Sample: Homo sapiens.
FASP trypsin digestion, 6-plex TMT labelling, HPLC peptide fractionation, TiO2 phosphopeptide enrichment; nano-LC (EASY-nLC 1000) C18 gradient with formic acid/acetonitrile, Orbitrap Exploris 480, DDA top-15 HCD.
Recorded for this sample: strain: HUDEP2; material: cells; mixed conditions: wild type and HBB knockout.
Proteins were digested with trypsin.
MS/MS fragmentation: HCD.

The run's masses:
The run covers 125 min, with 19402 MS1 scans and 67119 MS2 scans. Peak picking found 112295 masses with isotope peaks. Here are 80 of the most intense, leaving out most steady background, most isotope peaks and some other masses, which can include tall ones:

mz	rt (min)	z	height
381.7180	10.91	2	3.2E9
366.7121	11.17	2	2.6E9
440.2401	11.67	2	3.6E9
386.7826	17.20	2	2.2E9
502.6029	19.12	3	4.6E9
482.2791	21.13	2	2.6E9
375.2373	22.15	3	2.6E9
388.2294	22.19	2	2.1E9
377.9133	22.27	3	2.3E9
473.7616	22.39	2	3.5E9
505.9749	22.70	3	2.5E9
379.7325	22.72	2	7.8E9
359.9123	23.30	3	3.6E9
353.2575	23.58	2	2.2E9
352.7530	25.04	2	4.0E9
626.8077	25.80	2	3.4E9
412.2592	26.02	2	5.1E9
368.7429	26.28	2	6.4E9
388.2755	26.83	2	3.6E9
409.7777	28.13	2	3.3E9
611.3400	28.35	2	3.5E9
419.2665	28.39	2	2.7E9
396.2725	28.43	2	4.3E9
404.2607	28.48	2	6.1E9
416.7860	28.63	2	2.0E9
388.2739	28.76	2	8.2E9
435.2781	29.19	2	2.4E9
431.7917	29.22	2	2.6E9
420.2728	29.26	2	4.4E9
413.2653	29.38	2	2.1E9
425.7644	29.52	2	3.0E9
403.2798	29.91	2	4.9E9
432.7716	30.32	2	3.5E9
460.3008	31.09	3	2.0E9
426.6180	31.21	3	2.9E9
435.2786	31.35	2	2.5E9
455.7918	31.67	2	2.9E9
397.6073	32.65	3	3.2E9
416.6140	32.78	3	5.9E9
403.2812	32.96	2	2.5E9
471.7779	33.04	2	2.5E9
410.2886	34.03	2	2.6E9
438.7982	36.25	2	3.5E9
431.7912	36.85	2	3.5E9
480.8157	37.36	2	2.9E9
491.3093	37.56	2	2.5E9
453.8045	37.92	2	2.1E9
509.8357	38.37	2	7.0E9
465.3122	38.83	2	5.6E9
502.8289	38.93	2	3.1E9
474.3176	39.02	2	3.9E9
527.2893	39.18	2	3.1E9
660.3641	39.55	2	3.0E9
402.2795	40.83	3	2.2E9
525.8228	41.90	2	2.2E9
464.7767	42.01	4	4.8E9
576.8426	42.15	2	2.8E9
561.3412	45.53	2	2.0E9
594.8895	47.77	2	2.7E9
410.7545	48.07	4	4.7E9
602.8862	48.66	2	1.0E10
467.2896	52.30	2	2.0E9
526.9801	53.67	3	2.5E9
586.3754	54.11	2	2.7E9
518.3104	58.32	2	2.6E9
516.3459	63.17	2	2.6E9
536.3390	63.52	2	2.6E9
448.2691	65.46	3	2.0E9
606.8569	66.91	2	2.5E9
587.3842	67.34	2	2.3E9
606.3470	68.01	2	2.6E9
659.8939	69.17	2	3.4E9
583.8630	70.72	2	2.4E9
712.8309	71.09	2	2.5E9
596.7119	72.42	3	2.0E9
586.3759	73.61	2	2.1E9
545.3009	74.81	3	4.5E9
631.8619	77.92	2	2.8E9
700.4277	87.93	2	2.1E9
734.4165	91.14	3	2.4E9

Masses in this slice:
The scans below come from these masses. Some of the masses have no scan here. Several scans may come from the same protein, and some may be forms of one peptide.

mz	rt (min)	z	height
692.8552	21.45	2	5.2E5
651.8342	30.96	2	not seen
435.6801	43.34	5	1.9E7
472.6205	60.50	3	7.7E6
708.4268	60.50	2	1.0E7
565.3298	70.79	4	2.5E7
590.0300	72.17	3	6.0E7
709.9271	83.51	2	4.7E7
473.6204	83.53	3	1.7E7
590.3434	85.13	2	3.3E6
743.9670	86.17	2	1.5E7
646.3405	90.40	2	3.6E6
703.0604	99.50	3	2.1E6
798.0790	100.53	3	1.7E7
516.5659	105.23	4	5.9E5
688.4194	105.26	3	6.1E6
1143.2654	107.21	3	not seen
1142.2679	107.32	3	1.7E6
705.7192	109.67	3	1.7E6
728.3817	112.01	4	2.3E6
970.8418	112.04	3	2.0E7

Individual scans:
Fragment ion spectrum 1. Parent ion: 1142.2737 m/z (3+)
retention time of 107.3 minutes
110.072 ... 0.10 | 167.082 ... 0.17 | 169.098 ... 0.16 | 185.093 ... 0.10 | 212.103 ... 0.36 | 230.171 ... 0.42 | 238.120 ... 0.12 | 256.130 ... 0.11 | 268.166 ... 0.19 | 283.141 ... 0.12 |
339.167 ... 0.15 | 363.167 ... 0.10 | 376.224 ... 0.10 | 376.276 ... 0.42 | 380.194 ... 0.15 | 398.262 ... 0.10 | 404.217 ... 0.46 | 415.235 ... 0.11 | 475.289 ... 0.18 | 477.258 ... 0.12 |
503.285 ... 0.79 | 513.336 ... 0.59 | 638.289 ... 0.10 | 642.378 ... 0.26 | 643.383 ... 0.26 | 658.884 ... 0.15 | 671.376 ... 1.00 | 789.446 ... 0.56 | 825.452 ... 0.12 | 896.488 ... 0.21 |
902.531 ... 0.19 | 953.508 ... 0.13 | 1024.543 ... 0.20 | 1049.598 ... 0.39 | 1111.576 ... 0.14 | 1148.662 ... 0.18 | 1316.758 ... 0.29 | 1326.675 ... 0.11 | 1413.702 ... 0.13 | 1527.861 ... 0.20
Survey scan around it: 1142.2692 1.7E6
Peak assignments: 110.072 immonium H; 167.082 internal-SP-H2O; 169.098 internal-PA; 185.093 internal-SP; 212.103 internal-PN; 230.171 whole tag; 238.120 internal-PSA-H2O; 256.130 internal-PSA; 268.166 internal-VPA; 283.141 internal-NPA; 376.224 a1; 376.276 y1; 380.194 internal-PNPA; 404.217 b1; 415.235 internal-PAVF; 475.289 a2; 503.285 b2; 513.336 y2; 642.378 y3; 643.383 a4; 658.884 y9++; 671.376 b4; 789.446 y4; 825.452 b6; 896.488 b7; 902.531 y5; 953.508 b8; 1024.543 b9; 1049.598 y6; 1111.576 b10; 1148.662 y7; 1316.758 y9; 1326.675 b13; 1413.702 b14; 1527.861 y11
Interpretation: [+229.1629]-C[+71.0371]VPAPGAGASGGTSPSATQPNPAVFIFEHK[+229.1629] (confidence 90%)
From: TBC1 domain family member 4 (TBC1D4, O60343)

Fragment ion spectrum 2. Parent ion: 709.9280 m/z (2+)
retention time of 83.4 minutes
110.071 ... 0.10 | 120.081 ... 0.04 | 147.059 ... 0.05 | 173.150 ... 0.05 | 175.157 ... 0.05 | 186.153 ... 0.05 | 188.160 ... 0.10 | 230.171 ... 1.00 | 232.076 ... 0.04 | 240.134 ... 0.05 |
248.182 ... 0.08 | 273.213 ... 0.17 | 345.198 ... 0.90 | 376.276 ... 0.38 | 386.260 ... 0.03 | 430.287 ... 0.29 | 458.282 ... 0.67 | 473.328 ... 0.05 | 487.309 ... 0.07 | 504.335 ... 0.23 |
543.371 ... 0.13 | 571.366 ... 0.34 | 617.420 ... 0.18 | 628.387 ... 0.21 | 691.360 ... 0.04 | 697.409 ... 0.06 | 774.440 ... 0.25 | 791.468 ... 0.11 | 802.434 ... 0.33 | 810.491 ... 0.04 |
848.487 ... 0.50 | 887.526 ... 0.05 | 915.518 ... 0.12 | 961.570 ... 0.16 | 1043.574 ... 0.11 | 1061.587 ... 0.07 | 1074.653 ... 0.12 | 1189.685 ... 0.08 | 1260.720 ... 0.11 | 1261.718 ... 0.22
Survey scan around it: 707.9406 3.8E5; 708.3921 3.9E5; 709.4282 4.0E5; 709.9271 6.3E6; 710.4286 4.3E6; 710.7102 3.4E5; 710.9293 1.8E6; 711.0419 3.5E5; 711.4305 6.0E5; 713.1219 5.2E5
Peak assignments: 230.171 whole tag; 232.076 internal-GC[+71.0371]; 345.198 b1; 376.276 y1; 430.287 a2; 458.282 b2; 487.309 y2-NH3; 504.335 y2; 543.371 a3; 571.366 b3; 617.420 y3; 628.387 b4; 774.440 y4-NH3; 791.468 y4; 802.434 b5; 848.487 y5; 887.526 a6; 915.518 b6; 961.570 y6; 1043.574 b7; 1074.653 y7
Interpretation: [+229.1629]-DLIGC[+71.0371]LQK[+229.1629] (confidence 90%)
From: Nucleolar complex protein 2 homolog (NOC2L, Q9Y3T9)

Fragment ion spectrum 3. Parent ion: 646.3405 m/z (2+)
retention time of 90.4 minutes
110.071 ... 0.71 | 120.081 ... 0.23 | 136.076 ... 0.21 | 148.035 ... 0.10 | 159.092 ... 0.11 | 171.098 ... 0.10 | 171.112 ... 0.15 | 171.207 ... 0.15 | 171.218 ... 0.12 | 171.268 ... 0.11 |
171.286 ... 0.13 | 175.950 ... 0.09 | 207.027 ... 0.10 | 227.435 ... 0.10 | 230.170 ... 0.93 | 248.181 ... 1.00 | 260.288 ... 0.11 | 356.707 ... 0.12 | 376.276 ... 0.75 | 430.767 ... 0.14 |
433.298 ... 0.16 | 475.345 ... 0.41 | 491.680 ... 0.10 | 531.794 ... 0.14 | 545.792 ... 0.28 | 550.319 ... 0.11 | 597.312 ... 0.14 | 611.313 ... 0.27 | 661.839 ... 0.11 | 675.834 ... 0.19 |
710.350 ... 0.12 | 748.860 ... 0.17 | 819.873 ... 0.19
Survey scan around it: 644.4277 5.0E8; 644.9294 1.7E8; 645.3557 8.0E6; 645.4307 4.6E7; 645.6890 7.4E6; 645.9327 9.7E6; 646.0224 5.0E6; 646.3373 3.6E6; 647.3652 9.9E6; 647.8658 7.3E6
Peak assignments: none made
Interpretation: none found

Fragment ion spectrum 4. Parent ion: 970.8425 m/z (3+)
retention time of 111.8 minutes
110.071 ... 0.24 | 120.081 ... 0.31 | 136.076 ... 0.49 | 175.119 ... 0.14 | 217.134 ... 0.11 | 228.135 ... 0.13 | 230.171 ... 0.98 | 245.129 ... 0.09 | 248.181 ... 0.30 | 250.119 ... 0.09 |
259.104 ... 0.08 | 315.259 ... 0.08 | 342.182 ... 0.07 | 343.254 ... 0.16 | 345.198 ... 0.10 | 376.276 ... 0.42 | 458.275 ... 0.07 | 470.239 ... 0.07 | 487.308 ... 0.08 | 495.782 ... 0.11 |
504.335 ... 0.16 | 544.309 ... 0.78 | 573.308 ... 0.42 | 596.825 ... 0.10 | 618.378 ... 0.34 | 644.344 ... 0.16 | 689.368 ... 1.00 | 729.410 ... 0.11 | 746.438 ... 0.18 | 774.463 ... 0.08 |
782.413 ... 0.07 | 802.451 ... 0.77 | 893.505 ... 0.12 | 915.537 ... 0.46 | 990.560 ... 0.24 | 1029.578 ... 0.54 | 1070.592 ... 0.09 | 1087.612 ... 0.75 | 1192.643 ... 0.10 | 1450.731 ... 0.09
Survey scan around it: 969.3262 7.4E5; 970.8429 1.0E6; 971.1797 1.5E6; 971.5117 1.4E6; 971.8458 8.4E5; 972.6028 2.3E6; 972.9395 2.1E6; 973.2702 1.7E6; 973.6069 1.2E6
Peak assignments: 120.081 immonium F; 136.076 immonium Y; 217.134 internal-PF-CO; 228.135 internal-LN; 230.171 whole tag; 245.129 internal-PF; 259.104 internal-SGN; 315.259 a1; 342.182 internal-PPF; 343.254 b1; 376.276 y1; 470.239 internal-PPFQ; 487.308 b3; 495.782 y6++; 504.335 y2; 544.309 y7++; 618.378 y3; 689.368 b5; 729.410 y4-NH3; 746.438 y4; 802.451 b6; 893.505 y5; 915.537 b7; 990.560 y6; 1029.578 b8; 1070.592 y7-NH3; 1087.612 y7; 1192.643 b9; 1450.731 b12
Interpretation: [+229.1629]-LGSSDILNYSGNLMEPPFQNQK[+229.1629] (confidence 99%)
From: Thioredoxin domain-containing protein 9 (TXNDC9, O14530)

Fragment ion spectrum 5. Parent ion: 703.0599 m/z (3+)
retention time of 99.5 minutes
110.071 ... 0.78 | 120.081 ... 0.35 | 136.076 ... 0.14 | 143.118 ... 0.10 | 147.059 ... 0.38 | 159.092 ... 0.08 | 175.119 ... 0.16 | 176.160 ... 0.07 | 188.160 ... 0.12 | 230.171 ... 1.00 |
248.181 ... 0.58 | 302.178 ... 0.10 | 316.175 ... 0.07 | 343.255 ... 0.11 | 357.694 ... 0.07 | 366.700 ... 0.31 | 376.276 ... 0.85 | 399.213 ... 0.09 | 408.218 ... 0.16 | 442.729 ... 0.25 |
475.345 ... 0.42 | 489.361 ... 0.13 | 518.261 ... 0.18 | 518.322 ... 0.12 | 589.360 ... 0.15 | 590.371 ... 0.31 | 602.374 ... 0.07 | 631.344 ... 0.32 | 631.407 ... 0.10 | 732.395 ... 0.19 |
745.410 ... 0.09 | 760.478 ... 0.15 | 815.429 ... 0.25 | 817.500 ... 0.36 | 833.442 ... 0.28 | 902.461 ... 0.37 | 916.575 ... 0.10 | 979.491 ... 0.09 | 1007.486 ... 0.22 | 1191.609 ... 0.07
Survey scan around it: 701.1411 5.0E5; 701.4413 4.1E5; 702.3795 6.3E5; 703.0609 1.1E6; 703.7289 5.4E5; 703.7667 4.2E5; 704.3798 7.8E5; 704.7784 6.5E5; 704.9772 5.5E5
Peak assignments: 230.171 whole tag; 376.276 y1; 475.345 y2; 518.261 b2; 590.371 y3; 631.344 b3; 732.395 b4; 760.478 y5; 815.429 b5-H2O; 817.500 y6; 833.442 b5; 916.575 y7; 979.491 a6; 1007.486 b6; 1191.609 b8
Interpretation: [+229.1629]-C[+71.0371]NITTC[+71.0371]LAVGGLDVK[+229.1629] (confidence 90%)
From: Probable ATP-dependent RNA helicase DDX27 (DDX27, Q96GQ7)

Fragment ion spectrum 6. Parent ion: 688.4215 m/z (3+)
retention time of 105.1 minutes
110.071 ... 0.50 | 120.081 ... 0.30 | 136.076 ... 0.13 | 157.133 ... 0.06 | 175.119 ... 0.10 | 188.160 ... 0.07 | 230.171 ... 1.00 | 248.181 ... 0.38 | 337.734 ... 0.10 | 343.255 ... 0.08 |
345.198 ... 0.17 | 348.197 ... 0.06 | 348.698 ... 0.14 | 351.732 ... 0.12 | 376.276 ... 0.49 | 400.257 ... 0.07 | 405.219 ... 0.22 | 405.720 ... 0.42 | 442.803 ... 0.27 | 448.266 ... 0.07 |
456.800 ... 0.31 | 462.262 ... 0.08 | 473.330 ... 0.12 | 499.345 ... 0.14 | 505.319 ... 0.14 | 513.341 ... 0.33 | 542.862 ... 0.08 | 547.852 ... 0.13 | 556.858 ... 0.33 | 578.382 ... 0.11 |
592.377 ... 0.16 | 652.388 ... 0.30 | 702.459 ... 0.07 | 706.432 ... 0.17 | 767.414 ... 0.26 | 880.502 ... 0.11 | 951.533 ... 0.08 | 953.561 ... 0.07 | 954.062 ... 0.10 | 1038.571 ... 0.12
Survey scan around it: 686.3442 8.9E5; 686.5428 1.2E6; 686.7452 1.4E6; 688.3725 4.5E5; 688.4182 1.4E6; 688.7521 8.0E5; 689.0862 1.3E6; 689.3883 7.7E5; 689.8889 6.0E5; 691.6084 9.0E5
Peak assignments: 120.081 immonium F; 230.171 whole tag; 345.198 b1; 351.732 b2++; 376.276 y1; 400.257 b3++; 456.800 b4++; 505.319 y2; 513.341 b5++; 547.852 b6-H2O++; 556.858 b6++; 592.377 b7++; 652.388 y3; 702.459 b2; 706.432 b9++; 767.414 y4; 880.502 y5; 951.533 y6; 1038.571 y7
Interpretation: [+229.1629]-DK[+229.1629]PLLSALDFEK[+229.1629] (confidence 90%)
From: tRNA endonuclease ANKZF1 (ANKZF1, Q9H8Y5)

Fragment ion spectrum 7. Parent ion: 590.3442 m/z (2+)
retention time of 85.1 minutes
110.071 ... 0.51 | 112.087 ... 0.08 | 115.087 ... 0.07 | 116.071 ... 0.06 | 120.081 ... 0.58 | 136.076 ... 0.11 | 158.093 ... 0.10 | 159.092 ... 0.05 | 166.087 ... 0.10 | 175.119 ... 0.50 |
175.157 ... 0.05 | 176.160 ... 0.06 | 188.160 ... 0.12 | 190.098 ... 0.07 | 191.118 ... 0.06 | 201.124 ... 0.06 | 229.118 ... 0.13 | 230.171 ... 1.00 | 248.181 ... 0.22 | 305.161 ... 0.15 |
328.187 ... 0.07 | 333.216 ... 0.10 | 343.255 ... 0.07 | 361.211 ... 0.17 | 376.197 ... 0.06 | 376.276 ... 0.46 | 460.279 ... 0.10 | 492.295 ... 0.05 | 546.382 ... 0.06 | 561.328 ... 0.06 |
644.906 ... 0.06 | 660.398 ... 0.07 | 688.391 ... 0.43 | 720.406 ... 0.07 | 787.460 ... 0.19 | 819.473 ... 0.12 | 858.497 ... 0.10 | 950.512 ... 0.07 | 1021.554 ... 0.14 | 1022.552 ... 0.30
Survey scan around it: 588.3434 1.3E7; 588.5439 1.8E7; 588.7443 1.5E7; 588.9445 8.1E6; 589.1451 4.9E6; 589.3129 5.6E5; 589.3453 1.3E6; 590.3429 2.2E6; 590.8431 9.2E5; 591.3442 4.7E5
Peak assignments: 112.087 immonium R-NH3; 120.081 immonium F; 158.093 y1-NH3; 175.119 y1; 201.124 internal-VE-CO; 229.118 internal-VE; 230.171 whole tag; 305.161 y2-NH3; 328.187 internal-VEV; 333.216 a1; 361.211 b1; 376.197 y3-NH3; 460.279 b2; 492.295 y4; 561.328 a3; 660.398 a4; 688.391 b4; 720.406 y6; 787.460 b5; 819.473 y7; 858.497 b6
Interpretation: [+229.1629]-MVEVVAFR (confidence 99%)
From: Histone-lysine N-methyltransferase SETD1B (SETD1B, Q9UPS6)

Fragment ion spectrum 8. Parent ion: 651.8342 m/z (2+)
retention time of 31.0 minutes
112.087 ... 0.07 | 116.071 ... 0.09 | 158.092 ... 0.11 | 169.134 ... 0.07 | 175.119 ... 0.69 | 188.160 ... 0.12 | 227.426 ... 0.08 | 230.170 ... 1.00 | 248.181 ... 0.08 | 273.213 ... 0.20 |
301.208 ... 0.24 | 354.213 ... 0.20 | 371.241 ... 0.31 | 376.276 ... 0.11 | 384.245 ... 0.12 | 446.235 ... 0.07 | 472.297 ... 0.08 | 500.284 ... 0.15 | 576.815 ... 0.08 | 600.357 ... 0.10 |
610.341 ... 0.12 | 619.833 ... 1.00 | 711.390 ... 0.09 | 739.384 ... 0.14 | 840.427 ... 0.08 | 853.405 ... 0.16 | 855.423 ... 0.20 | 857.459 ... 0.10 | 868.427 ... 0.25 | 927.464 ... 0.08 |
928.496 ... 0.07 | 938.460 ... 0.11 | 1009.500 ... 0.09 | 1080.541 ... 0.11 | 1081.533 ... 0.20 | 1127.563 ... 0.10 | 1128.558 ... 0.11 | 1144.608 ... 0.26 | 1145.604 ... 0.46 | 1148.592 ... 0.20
Peak assignments: 112.087 immonium R-NH3; 158.092 y1-NH3; 175.119 y1; 230.170 whole tag; 273.213 a1; 301.208 b1; 354.213 y3-NH3; 371.241 y3; 384.245 b2-CH4SO; 500.284 y4; 610.341 b4-CH4SO; 619.833 precursor-CH4SO++; 739.384 b5-CH4SO; 855.423 y7; 868.427 b6-CH4SO; 938.460 y8-CH4SO
Interpretation: [+229.1629]-AM[+15.9949]PEEEPVR (confidence 99%)
From: Probable ATP-dependent RNA helicase DDX27 (DDX27, Q96GQ7)

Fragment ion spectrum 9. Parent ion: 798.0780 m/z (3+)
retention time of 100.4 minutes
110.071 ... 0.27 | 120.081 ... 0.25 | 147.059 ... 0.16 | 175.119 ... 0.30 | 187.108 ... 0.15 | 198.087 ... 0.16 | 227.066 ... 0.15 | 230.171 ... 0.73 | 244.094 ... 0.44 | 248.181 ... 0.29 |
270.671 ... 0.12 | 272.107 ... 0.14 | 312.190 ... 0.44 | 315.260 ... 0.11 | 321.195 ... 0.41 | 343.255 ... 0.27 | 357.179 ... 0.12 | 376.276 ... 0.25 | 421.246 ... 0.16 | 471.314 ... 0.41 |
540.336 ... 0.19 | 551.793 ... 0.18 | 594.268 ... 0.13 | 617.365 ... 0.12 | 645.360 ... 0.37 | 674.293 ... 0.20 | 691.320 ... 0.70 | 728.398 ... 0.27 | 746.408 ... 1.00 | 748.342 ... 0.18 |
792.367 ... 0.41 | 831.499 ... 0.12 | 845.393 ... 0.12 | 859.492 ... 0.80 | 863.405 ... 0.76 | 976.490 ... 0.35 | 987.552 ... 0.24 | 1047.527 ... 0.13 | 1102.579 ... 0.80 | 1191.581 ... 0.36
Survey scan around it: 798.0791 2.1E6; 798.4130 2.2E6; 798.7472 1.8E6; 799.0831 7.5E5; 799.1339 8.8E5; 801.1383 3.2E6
Peak assignments: 175.119 y1; 230.171 whole tag; 244.094 internal-QD; 272.107 internal-PC[+71.0371]; 315.260 a1; 343.255 b1; 357.179 internal-LQD; 471.314 b2; 594.268 y5; 617.365 a3; 645.360 b3; 674.293 y6-NH3; 691.320 y6; 728.398 b4-H2O; 746.408 b4; 792.367 y7; 831.499 a5; 845.393 y8-H2O; 859.492 b5; 863.405 y8; 976.490 y9; 987.552 b6; 1047.527 y10; 1102.579 b7; 1191.581 y12
Interpretation: [+229.1629]-IQC[+71.0371]TLQDVGSALATPC[+71.0371]SSAR (confidence 90%)
From: Corrinoid adenosyltransferase MMAB (MMAB, Q96EY8)

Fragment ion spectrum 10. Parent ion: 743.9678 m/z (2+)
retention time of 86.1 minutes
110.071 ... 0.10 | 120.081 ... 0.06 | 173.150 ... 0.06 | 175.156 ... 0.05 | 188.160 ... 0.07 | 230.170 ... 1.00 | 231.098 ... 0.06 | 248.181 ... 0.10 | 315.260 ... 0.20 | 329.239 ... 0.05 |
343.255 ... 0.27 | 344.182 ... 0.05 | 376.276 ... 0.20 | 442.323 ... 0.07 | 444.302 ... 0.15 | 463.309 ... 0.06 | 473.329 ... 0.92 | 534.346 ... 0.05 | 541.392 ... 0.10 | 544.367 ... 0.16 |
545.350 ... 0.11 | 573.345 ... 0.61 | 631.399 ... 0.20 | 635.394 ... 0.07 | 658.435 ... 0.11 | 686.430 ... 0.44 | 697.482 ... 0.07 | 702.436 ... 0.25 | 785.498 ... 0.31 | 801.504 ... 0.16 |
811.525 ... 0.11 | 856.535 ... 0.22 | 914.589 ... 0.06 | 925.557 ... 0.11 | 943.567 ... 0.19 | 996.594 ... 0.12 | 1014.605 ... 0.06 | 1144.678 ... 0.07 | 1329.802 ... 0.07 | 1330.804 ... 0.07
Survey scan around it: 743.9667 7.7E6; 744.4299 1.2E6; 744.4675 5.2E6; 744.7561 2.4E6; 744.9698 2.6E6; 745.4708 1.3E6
Peak assignments: 230.170 whole tag; 231.098 internal-TE; 315.260 a1; 343.255 b1; 344.182 internal-TEI; 376.276 y1; 444.302 b2; 473.329 y2; 544.367 y3; 545.350 a3; 573.345 b3; 631.399 y4; 658.435 a4; 686.430 b4; 702.436 y5; 785.498 b5; 801.504 y6; 856.535 b6; 914.589 y7; 925.557 b7-H2O; 943.567 b7; 996.594 b8-H2O; 1014.605 b8; 1144.678 y9
Interpretation: [+229.1629]-LTEIVASAPK[+229.1629] (confidence 99%)
From: Ribosome quality control complex subunit NEMF (NEMF, O60524)

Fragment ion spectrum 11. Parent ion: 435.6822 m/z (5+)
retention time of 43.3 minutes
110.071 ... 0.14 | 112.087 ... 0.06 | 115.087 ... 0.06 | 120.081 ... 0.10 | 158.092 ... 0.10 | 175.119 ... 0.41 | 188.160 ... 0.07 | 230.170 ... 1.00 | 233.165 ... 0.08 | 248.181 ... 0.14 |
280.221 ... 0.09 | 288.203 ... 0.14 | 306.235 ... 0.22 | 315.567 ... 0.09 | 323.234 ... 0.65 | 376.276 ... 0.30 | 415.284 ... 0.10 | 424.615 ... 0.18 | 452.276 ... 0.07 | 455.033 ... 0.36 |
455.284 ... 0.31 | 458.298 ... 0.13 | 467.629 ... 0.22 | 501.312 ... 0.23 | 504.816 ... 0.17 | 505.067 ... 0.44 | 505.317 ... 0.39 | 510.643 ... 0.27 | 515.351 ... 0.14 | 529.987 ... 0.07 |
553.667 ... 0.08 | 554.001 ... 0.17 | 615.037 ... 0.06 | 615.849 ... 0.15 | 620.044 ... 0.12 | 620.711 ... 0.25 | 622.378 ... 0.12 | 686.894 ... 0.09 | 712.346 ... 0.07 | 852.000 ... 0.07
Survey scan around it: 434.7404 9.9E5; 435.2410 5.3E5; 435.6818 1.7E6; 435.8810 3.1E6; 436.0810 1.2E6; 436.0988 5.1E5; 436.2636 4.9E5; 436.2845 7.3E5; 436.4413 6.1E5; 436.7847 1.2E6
Peak assignments: 112.087 immonium R-NH3; 230.170 whole tag; 315.567 b2+++; 323.234 y3++; 376.276 y1; 424.615 b5+++; 452.276 y5++; 467.629 b6+++; 510.643 b7+++; 515.351 y2-NH3; 529.987 y9+++; 615.849 y8++
Interpretation: [+229.1629]-K[+229.1629]K[+229.1629]PTEEEIRK[+229.1629] (confidence 90%)
From: tRNA endonuclease ANKZF1 (ANKZF1, Q9H8Y5)

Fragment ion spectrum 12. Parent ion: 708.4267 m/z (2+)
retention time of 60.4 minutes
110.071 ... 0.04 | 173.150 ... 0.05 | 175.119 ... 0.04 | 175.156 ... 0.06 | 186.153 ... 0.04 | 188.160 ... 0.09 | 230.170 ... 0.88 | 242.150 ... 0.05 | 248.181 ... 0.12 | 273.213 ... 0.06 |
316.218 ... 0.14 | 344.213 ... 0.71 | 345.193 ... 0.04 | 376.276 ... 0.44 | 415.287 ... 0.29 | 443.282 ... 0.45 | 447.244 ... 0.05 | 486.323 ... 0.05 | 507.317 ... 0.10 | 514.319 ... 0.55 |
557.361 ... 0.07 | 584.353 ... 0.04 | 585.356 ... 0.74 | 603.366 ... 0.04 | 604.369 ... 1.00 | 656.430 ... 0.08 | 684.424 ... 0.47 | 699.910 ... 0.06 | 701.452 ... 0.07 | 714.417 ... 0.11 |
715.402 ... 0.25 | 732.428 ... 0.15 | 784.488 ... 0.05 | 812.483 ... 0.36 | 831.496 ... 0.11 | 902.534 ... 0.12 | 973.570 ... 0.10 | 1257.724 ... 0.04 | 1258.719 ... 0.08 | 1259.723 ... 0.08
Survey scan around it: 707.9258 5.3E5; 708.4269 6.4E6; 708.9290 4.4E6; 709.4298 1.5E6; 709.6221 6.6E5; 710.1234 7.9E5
Peak assignments: 230.170 whole tag; 242.150 internal-VAA; 316.218 a1; 344.213 b1; 376.276 y1; 415.287 a2; 443.282 b2; 486.323 a3; 507.317 y2; 514.319 b3; 557.361 a4; 585.356 b4; 604.369 y3; 656.430 a5; 684.424 b5; 699.910 precursor-NH3++; 714.417 y4-H2O; 715.402 y4-NH3; 732.428 y4; 784.488 a6; 812.483 b6; 831.496 y5; 902.534 y6; 973.570 y7
Interpretation: [+229.1629]-NVAAVQPMK[+229.1629] (confidence 99%)
From: Ribosome quality control complex subunit NEMF (NEMF, O60524)

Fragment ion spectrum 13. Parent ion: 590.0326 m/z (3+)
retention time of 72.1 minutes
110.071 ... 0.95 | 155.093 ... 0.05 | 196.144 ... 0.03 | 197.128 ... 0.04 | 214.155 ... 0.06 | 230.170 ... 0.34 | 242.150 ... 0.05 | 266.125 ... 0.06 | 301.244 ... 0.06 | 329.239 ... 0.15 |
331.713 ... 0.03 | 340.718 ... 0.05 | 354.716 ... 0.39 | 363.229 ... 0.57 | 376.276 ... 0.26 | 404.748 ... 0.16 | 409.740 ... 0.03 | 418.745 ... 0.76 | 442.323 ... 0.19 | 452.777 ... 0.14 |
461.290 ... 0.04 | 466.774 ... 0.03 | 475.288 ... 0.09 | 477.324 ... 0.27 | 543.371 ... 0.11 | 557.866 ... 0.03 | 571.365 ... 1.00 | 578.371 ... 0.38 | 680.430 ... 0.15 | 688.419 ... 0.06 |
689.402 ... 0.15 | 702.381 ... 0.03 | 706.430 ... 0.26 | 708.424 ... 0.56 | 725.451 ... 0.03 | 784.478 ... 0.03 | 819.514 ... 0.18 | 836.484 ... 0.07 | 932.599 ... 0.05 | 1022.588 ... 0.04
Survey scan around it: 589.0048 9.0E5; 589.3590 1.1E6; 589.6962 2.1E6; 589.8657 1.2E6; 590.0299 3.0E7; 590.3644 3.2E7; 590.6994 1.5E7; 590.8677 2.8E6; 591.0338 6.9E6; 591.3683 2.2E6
Peak assignments: 110.071 immonium H; 214.155 internal-QL-CO; 230.170 whole tag; 242.150 internal-QL; 266.125 internal-HQ; 301.244 a1; 329.239 b1; 354.716 b4++; 376.276 y1; 409.740 b5-H2O++; 418.745 b5++; 442.323 b2; 466.774 b6-NH3++; 475.288 b6++; 477.324 y2; 543.371 a3; 571.365 b3; 578.371 y3; 680.430 a4; 688.419 y4-H2O; 689.402 y4-NH3; 706.430 y4; 708.424 b4; 819.514 y5; 836.484 b5; 932.599 y6
Interpretation: [+229.1629]-VLEHQLLQTTK[+229.1629] (confidence 99%)
From: Thioredoxin domain-containing protein 9 (TXNDC9, O14530)

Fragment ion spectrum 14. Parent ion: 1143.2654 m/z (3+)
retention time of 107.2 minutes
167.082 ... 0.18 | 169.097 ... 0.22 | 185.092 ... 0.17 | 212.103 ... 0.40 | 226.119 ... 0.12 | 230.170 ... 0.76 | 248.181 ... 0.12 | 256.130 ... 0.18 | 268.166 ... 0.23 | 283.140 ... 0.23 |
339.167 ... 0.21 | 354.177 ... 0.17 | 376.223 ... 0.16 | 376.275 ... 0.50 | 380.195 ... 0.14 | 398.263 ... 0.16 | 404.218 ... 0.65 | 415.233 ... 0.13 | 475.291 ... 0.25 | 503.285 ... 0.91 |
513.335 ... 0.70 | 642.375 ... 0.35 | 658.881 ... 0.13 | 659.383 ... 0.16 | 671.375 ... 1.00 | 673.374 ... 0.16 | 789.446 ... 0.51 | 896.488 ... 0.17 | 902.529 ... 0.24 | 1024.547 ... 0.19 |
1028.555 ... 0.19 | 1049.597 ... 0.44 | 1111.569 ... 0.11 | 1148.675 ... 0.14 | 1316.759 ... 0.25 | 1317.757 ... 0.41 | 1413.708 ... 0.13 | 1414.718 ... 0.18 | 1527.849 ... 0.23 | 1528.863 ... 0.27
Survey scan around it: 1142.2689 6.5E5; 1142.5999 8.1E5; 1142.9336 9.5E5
Peak assignments: 167.082 internal-SP-H2O; 169.097 internal-PA; 185.092 internal-SP; 212.103 internal-PN; 226.119 internal-QP; 230.170 whole tag; 256.130 internal-PSA; 268.166 internal-VPA; 283.140 internal-NPA; 354.177 internal-PGAGA; 376.223 a1; 376.275 y1; 380.195 internal-PNPA; 404.218 b1; 415.233 internal-PAVF; 475.291 a2; 503.285 b2; 513.335 y2; 642.375 y3; 658.881 y9++; 659.383 y9++ 13C; 671.375 b4; 789.446 y4; 896.488 b7; 902.529 y5; 1024.547 b9; 1049.597 y6; 1111.569 b10; 1148.675 y7; 1316.759 y9; 1317.757 y9 13C; 1413.708 b14; 1414.718 b14 13C; 1527.849 y11; 1528.863 y11 13C
Interpretation: [+229.1629]-C[+71.0371]VPAPGAGASGGTSPSATQPNPAVFIFEHK[+229.1629] as its M+3 isotope (confidence 85%)
From: TBC1 domain family member 4 (TBC1D4, O60343)

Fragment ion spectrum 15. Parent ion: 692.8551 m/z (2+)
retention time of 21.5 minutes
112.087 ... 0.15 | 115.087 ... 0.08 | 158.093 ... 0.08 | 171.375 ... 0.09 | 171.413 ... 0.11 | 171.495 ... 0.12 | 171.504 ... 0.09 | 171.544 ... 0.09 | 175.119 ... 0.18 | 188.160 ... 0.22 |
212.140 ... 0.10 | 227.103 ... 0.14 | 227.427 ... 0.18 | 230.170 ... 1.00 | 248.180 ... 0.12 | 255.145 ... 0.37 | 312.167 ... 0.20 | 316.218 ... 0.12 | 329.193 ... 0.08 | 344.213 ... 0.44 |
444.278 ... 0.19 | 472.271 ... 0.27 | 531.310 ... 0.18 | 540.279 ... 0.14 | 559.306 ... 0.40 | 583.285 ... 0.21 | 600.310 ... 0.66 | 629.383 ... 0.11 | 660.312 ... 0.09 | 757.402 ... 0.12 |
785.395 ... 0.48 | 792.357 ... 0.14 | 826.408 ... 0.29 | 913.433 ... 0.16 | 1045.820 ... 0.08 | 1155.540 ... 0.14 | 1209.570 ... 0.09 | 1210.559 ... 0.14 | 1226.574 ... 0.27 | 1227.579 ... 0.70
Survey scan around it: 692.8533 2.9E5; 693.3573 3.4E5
Peak assignments: 112.087 immonium R-NH3; 158.093 y1-NH3; 175.119 y1; 227.103 internal-PE; 230.170 whole tag; 255.145 y2-NH3; 312.167 y3-NH3; 316.218 a1; 329.193 y3; 344.213 b1; 444.278 a2; 472.271 b2; 531.310 a3; 559.306 b3; 583.285 y6-NH3; 600.310 y6; 757.402 a5; 785.395 b5; 826.408 y8; 913.433 y9
Interpretation: [+229.1629]-NQSPEPSSGPR (confidence 99%)
From: Raftlin (RFTN1, Q14699)

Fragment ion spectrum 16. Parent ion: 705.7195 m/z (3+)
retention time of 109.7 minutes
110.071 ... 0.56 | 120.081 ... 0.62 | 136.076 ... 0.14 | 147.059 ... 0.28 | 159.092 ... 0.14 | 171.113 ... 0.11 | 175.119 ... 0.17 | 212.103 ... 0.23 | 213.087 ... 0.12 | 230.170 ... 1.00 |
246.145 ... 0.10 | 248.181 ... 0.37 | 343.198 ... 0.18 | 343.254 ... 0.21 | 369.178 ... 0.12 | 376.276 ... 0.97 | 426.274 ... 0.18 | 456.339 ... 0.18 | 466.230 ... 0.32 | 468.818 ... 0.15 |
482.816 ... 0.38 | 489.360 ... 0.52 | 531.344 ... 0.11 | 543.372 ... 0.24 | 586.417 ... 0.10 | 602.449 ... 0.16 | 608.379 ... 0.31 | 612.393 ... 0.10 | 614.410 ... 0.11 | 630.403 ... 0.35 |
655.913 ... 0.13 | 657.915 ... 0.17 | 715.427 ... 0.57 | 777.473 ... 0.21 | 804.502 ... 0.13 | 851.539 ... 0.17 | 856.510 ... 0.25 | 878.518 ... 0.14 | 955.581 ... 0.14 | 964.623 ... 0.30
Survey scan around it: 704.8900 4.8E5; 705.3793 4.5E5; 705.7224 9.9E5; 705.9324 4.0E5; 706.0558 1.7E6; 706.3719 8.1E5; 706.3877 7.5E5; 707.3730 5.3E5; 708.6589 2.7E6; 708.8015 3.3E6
Peak assignments: 120.081 immonium F; 230.170 whole tag; 343.254 b1; 376.276 y1; 456.339 b2; 489.360 y2; 543.372 b3; 602.449 y3; 612.393 b4-H2O; 630.403 b4; 777.473 b5; 804.502 y5; 878.518 b6
Interpretation: [+229.1629]-LLSSFTGSC[+71.0371]DSDLLK[+229.1629] (confidence 90%)
From: Histone-lysine N-methyltransferase SETD1B (SETD1B, Q9UPS6)

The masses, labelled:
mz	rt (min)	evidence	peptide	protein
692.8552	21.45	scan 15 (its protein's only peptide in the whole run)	[+229.1629]-NQSPEPSSGPR	RFTN1 (rests on one peptide)
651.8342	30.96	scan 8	[+229.1629]-AM[+15.9949]PEEEPVR	DDX27
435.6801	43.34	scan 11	[+229.1629]-K[+229.1629]K[+229.1629]PTEEEIRK[+229.1629]	ANKZF1
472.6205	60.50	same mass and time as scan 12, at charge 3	[+229.1629]-NVAAVQPMK[+229.1629]	NEMF
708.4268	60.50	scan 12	[+229.1629]-NVAAVQPMK[+229.1629]	NEMF
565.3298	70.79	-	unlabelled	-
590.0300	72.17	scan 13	[+229.1629]-VLEHQLLQTTK[+229.1629]	TXNDC9
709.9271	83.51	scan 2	[+229.1629]-DLIGC[+71.0371]LQK[+229.1629]	NOC2L
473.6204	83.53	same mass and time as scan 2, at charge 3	[+229.1629]-DLIGC[+71.0371]LQK[+229.1629]	NOC2L
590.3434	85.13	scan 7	[+229.1629]-MVEVVAFR	SETD1B
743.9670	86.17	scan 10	[+229.1629]-LTEIVASAPK[+229.1629]	NEMF
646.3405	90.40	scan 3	unlabelled	-
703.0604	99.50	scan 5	[+229.1629]-C[+71.0371]NITTC[+71.0371]LAVGGLDVK[+229.1629]	DDX27
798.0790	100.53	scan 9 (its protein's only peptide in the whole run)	[+229.1629]-IQC[+71.0371]TLQDVGSALATPC[+71.0371]SSAR	MMAB (rests on one peptide)
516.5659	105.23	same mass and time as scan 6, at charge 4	[+229.1629]-DK[+229.1629]PLLSALDFEK[+229.1629]	ANKZF1
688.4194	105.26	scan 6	[+229.1629]-DK[+229.1629]PLLSALDFEK[+229.1629]	ANKZF1
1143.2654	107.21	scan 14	[+229.1629]-C[+71.0371]VPAPGAGASGGTSPSATQPNPAVFIFEHK[+229.1629] as its M+3 isotope	TBC1D4
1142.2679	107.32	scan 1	[+229.1629]-C[+71.0371]VPAPGAGASGGTSPSATQPNPAVFIFEHK[+229.1629]	TBC1D4
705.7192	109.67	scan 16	[+229.1629]-LLSSFTGSC[+71.0371]DSDLLK[+229.1629]	SETD1B
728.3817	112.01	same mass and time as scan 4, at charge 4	[+229.1629]-LGSSDILNYSGNLMEPPFQNQK[+229.1629]	TXNDC9
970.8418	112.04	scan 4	[+229.1629]-LGSSDILNYSGNLMEPPFQNQK[+229.1629]	TXNDC9

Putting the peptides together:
- Scans 4 and 13: 2 peptides of Thioredoxin domain-containing protein 9 (TXNDC9, O14530). These scans cover residues 13-23 and 179-200 of its 226 residues.
- Scans 5 and 8: 2 peptides of Probable ATP-dependent RNA helicase DDX27 (DDX27, Q96GQ7). These scans cover residues 285-299 and 695-703 of its 765 residues.
- Scans 6 and 11: 2 peptides of tRNA endonuclease ANKZF1 (ANKZF1, Q9H8Y5). These scans cover residues 106-117 and 374-383 of its 726 residues.
- Scans 7 and 16: 2 peptides of Histone-lysine N-methyltransferase SETD1B (SETD1B, Q9UPS6). These scans cover residues 884-891 and 1804-1818 of its 1966 residues.
- Scans 10 and 12: 2 peptides of Ribosome quality control complex subunit NEMF (NEMF, O60524). These scans cover residues 170-179 and 861-869 of its 1076 residues.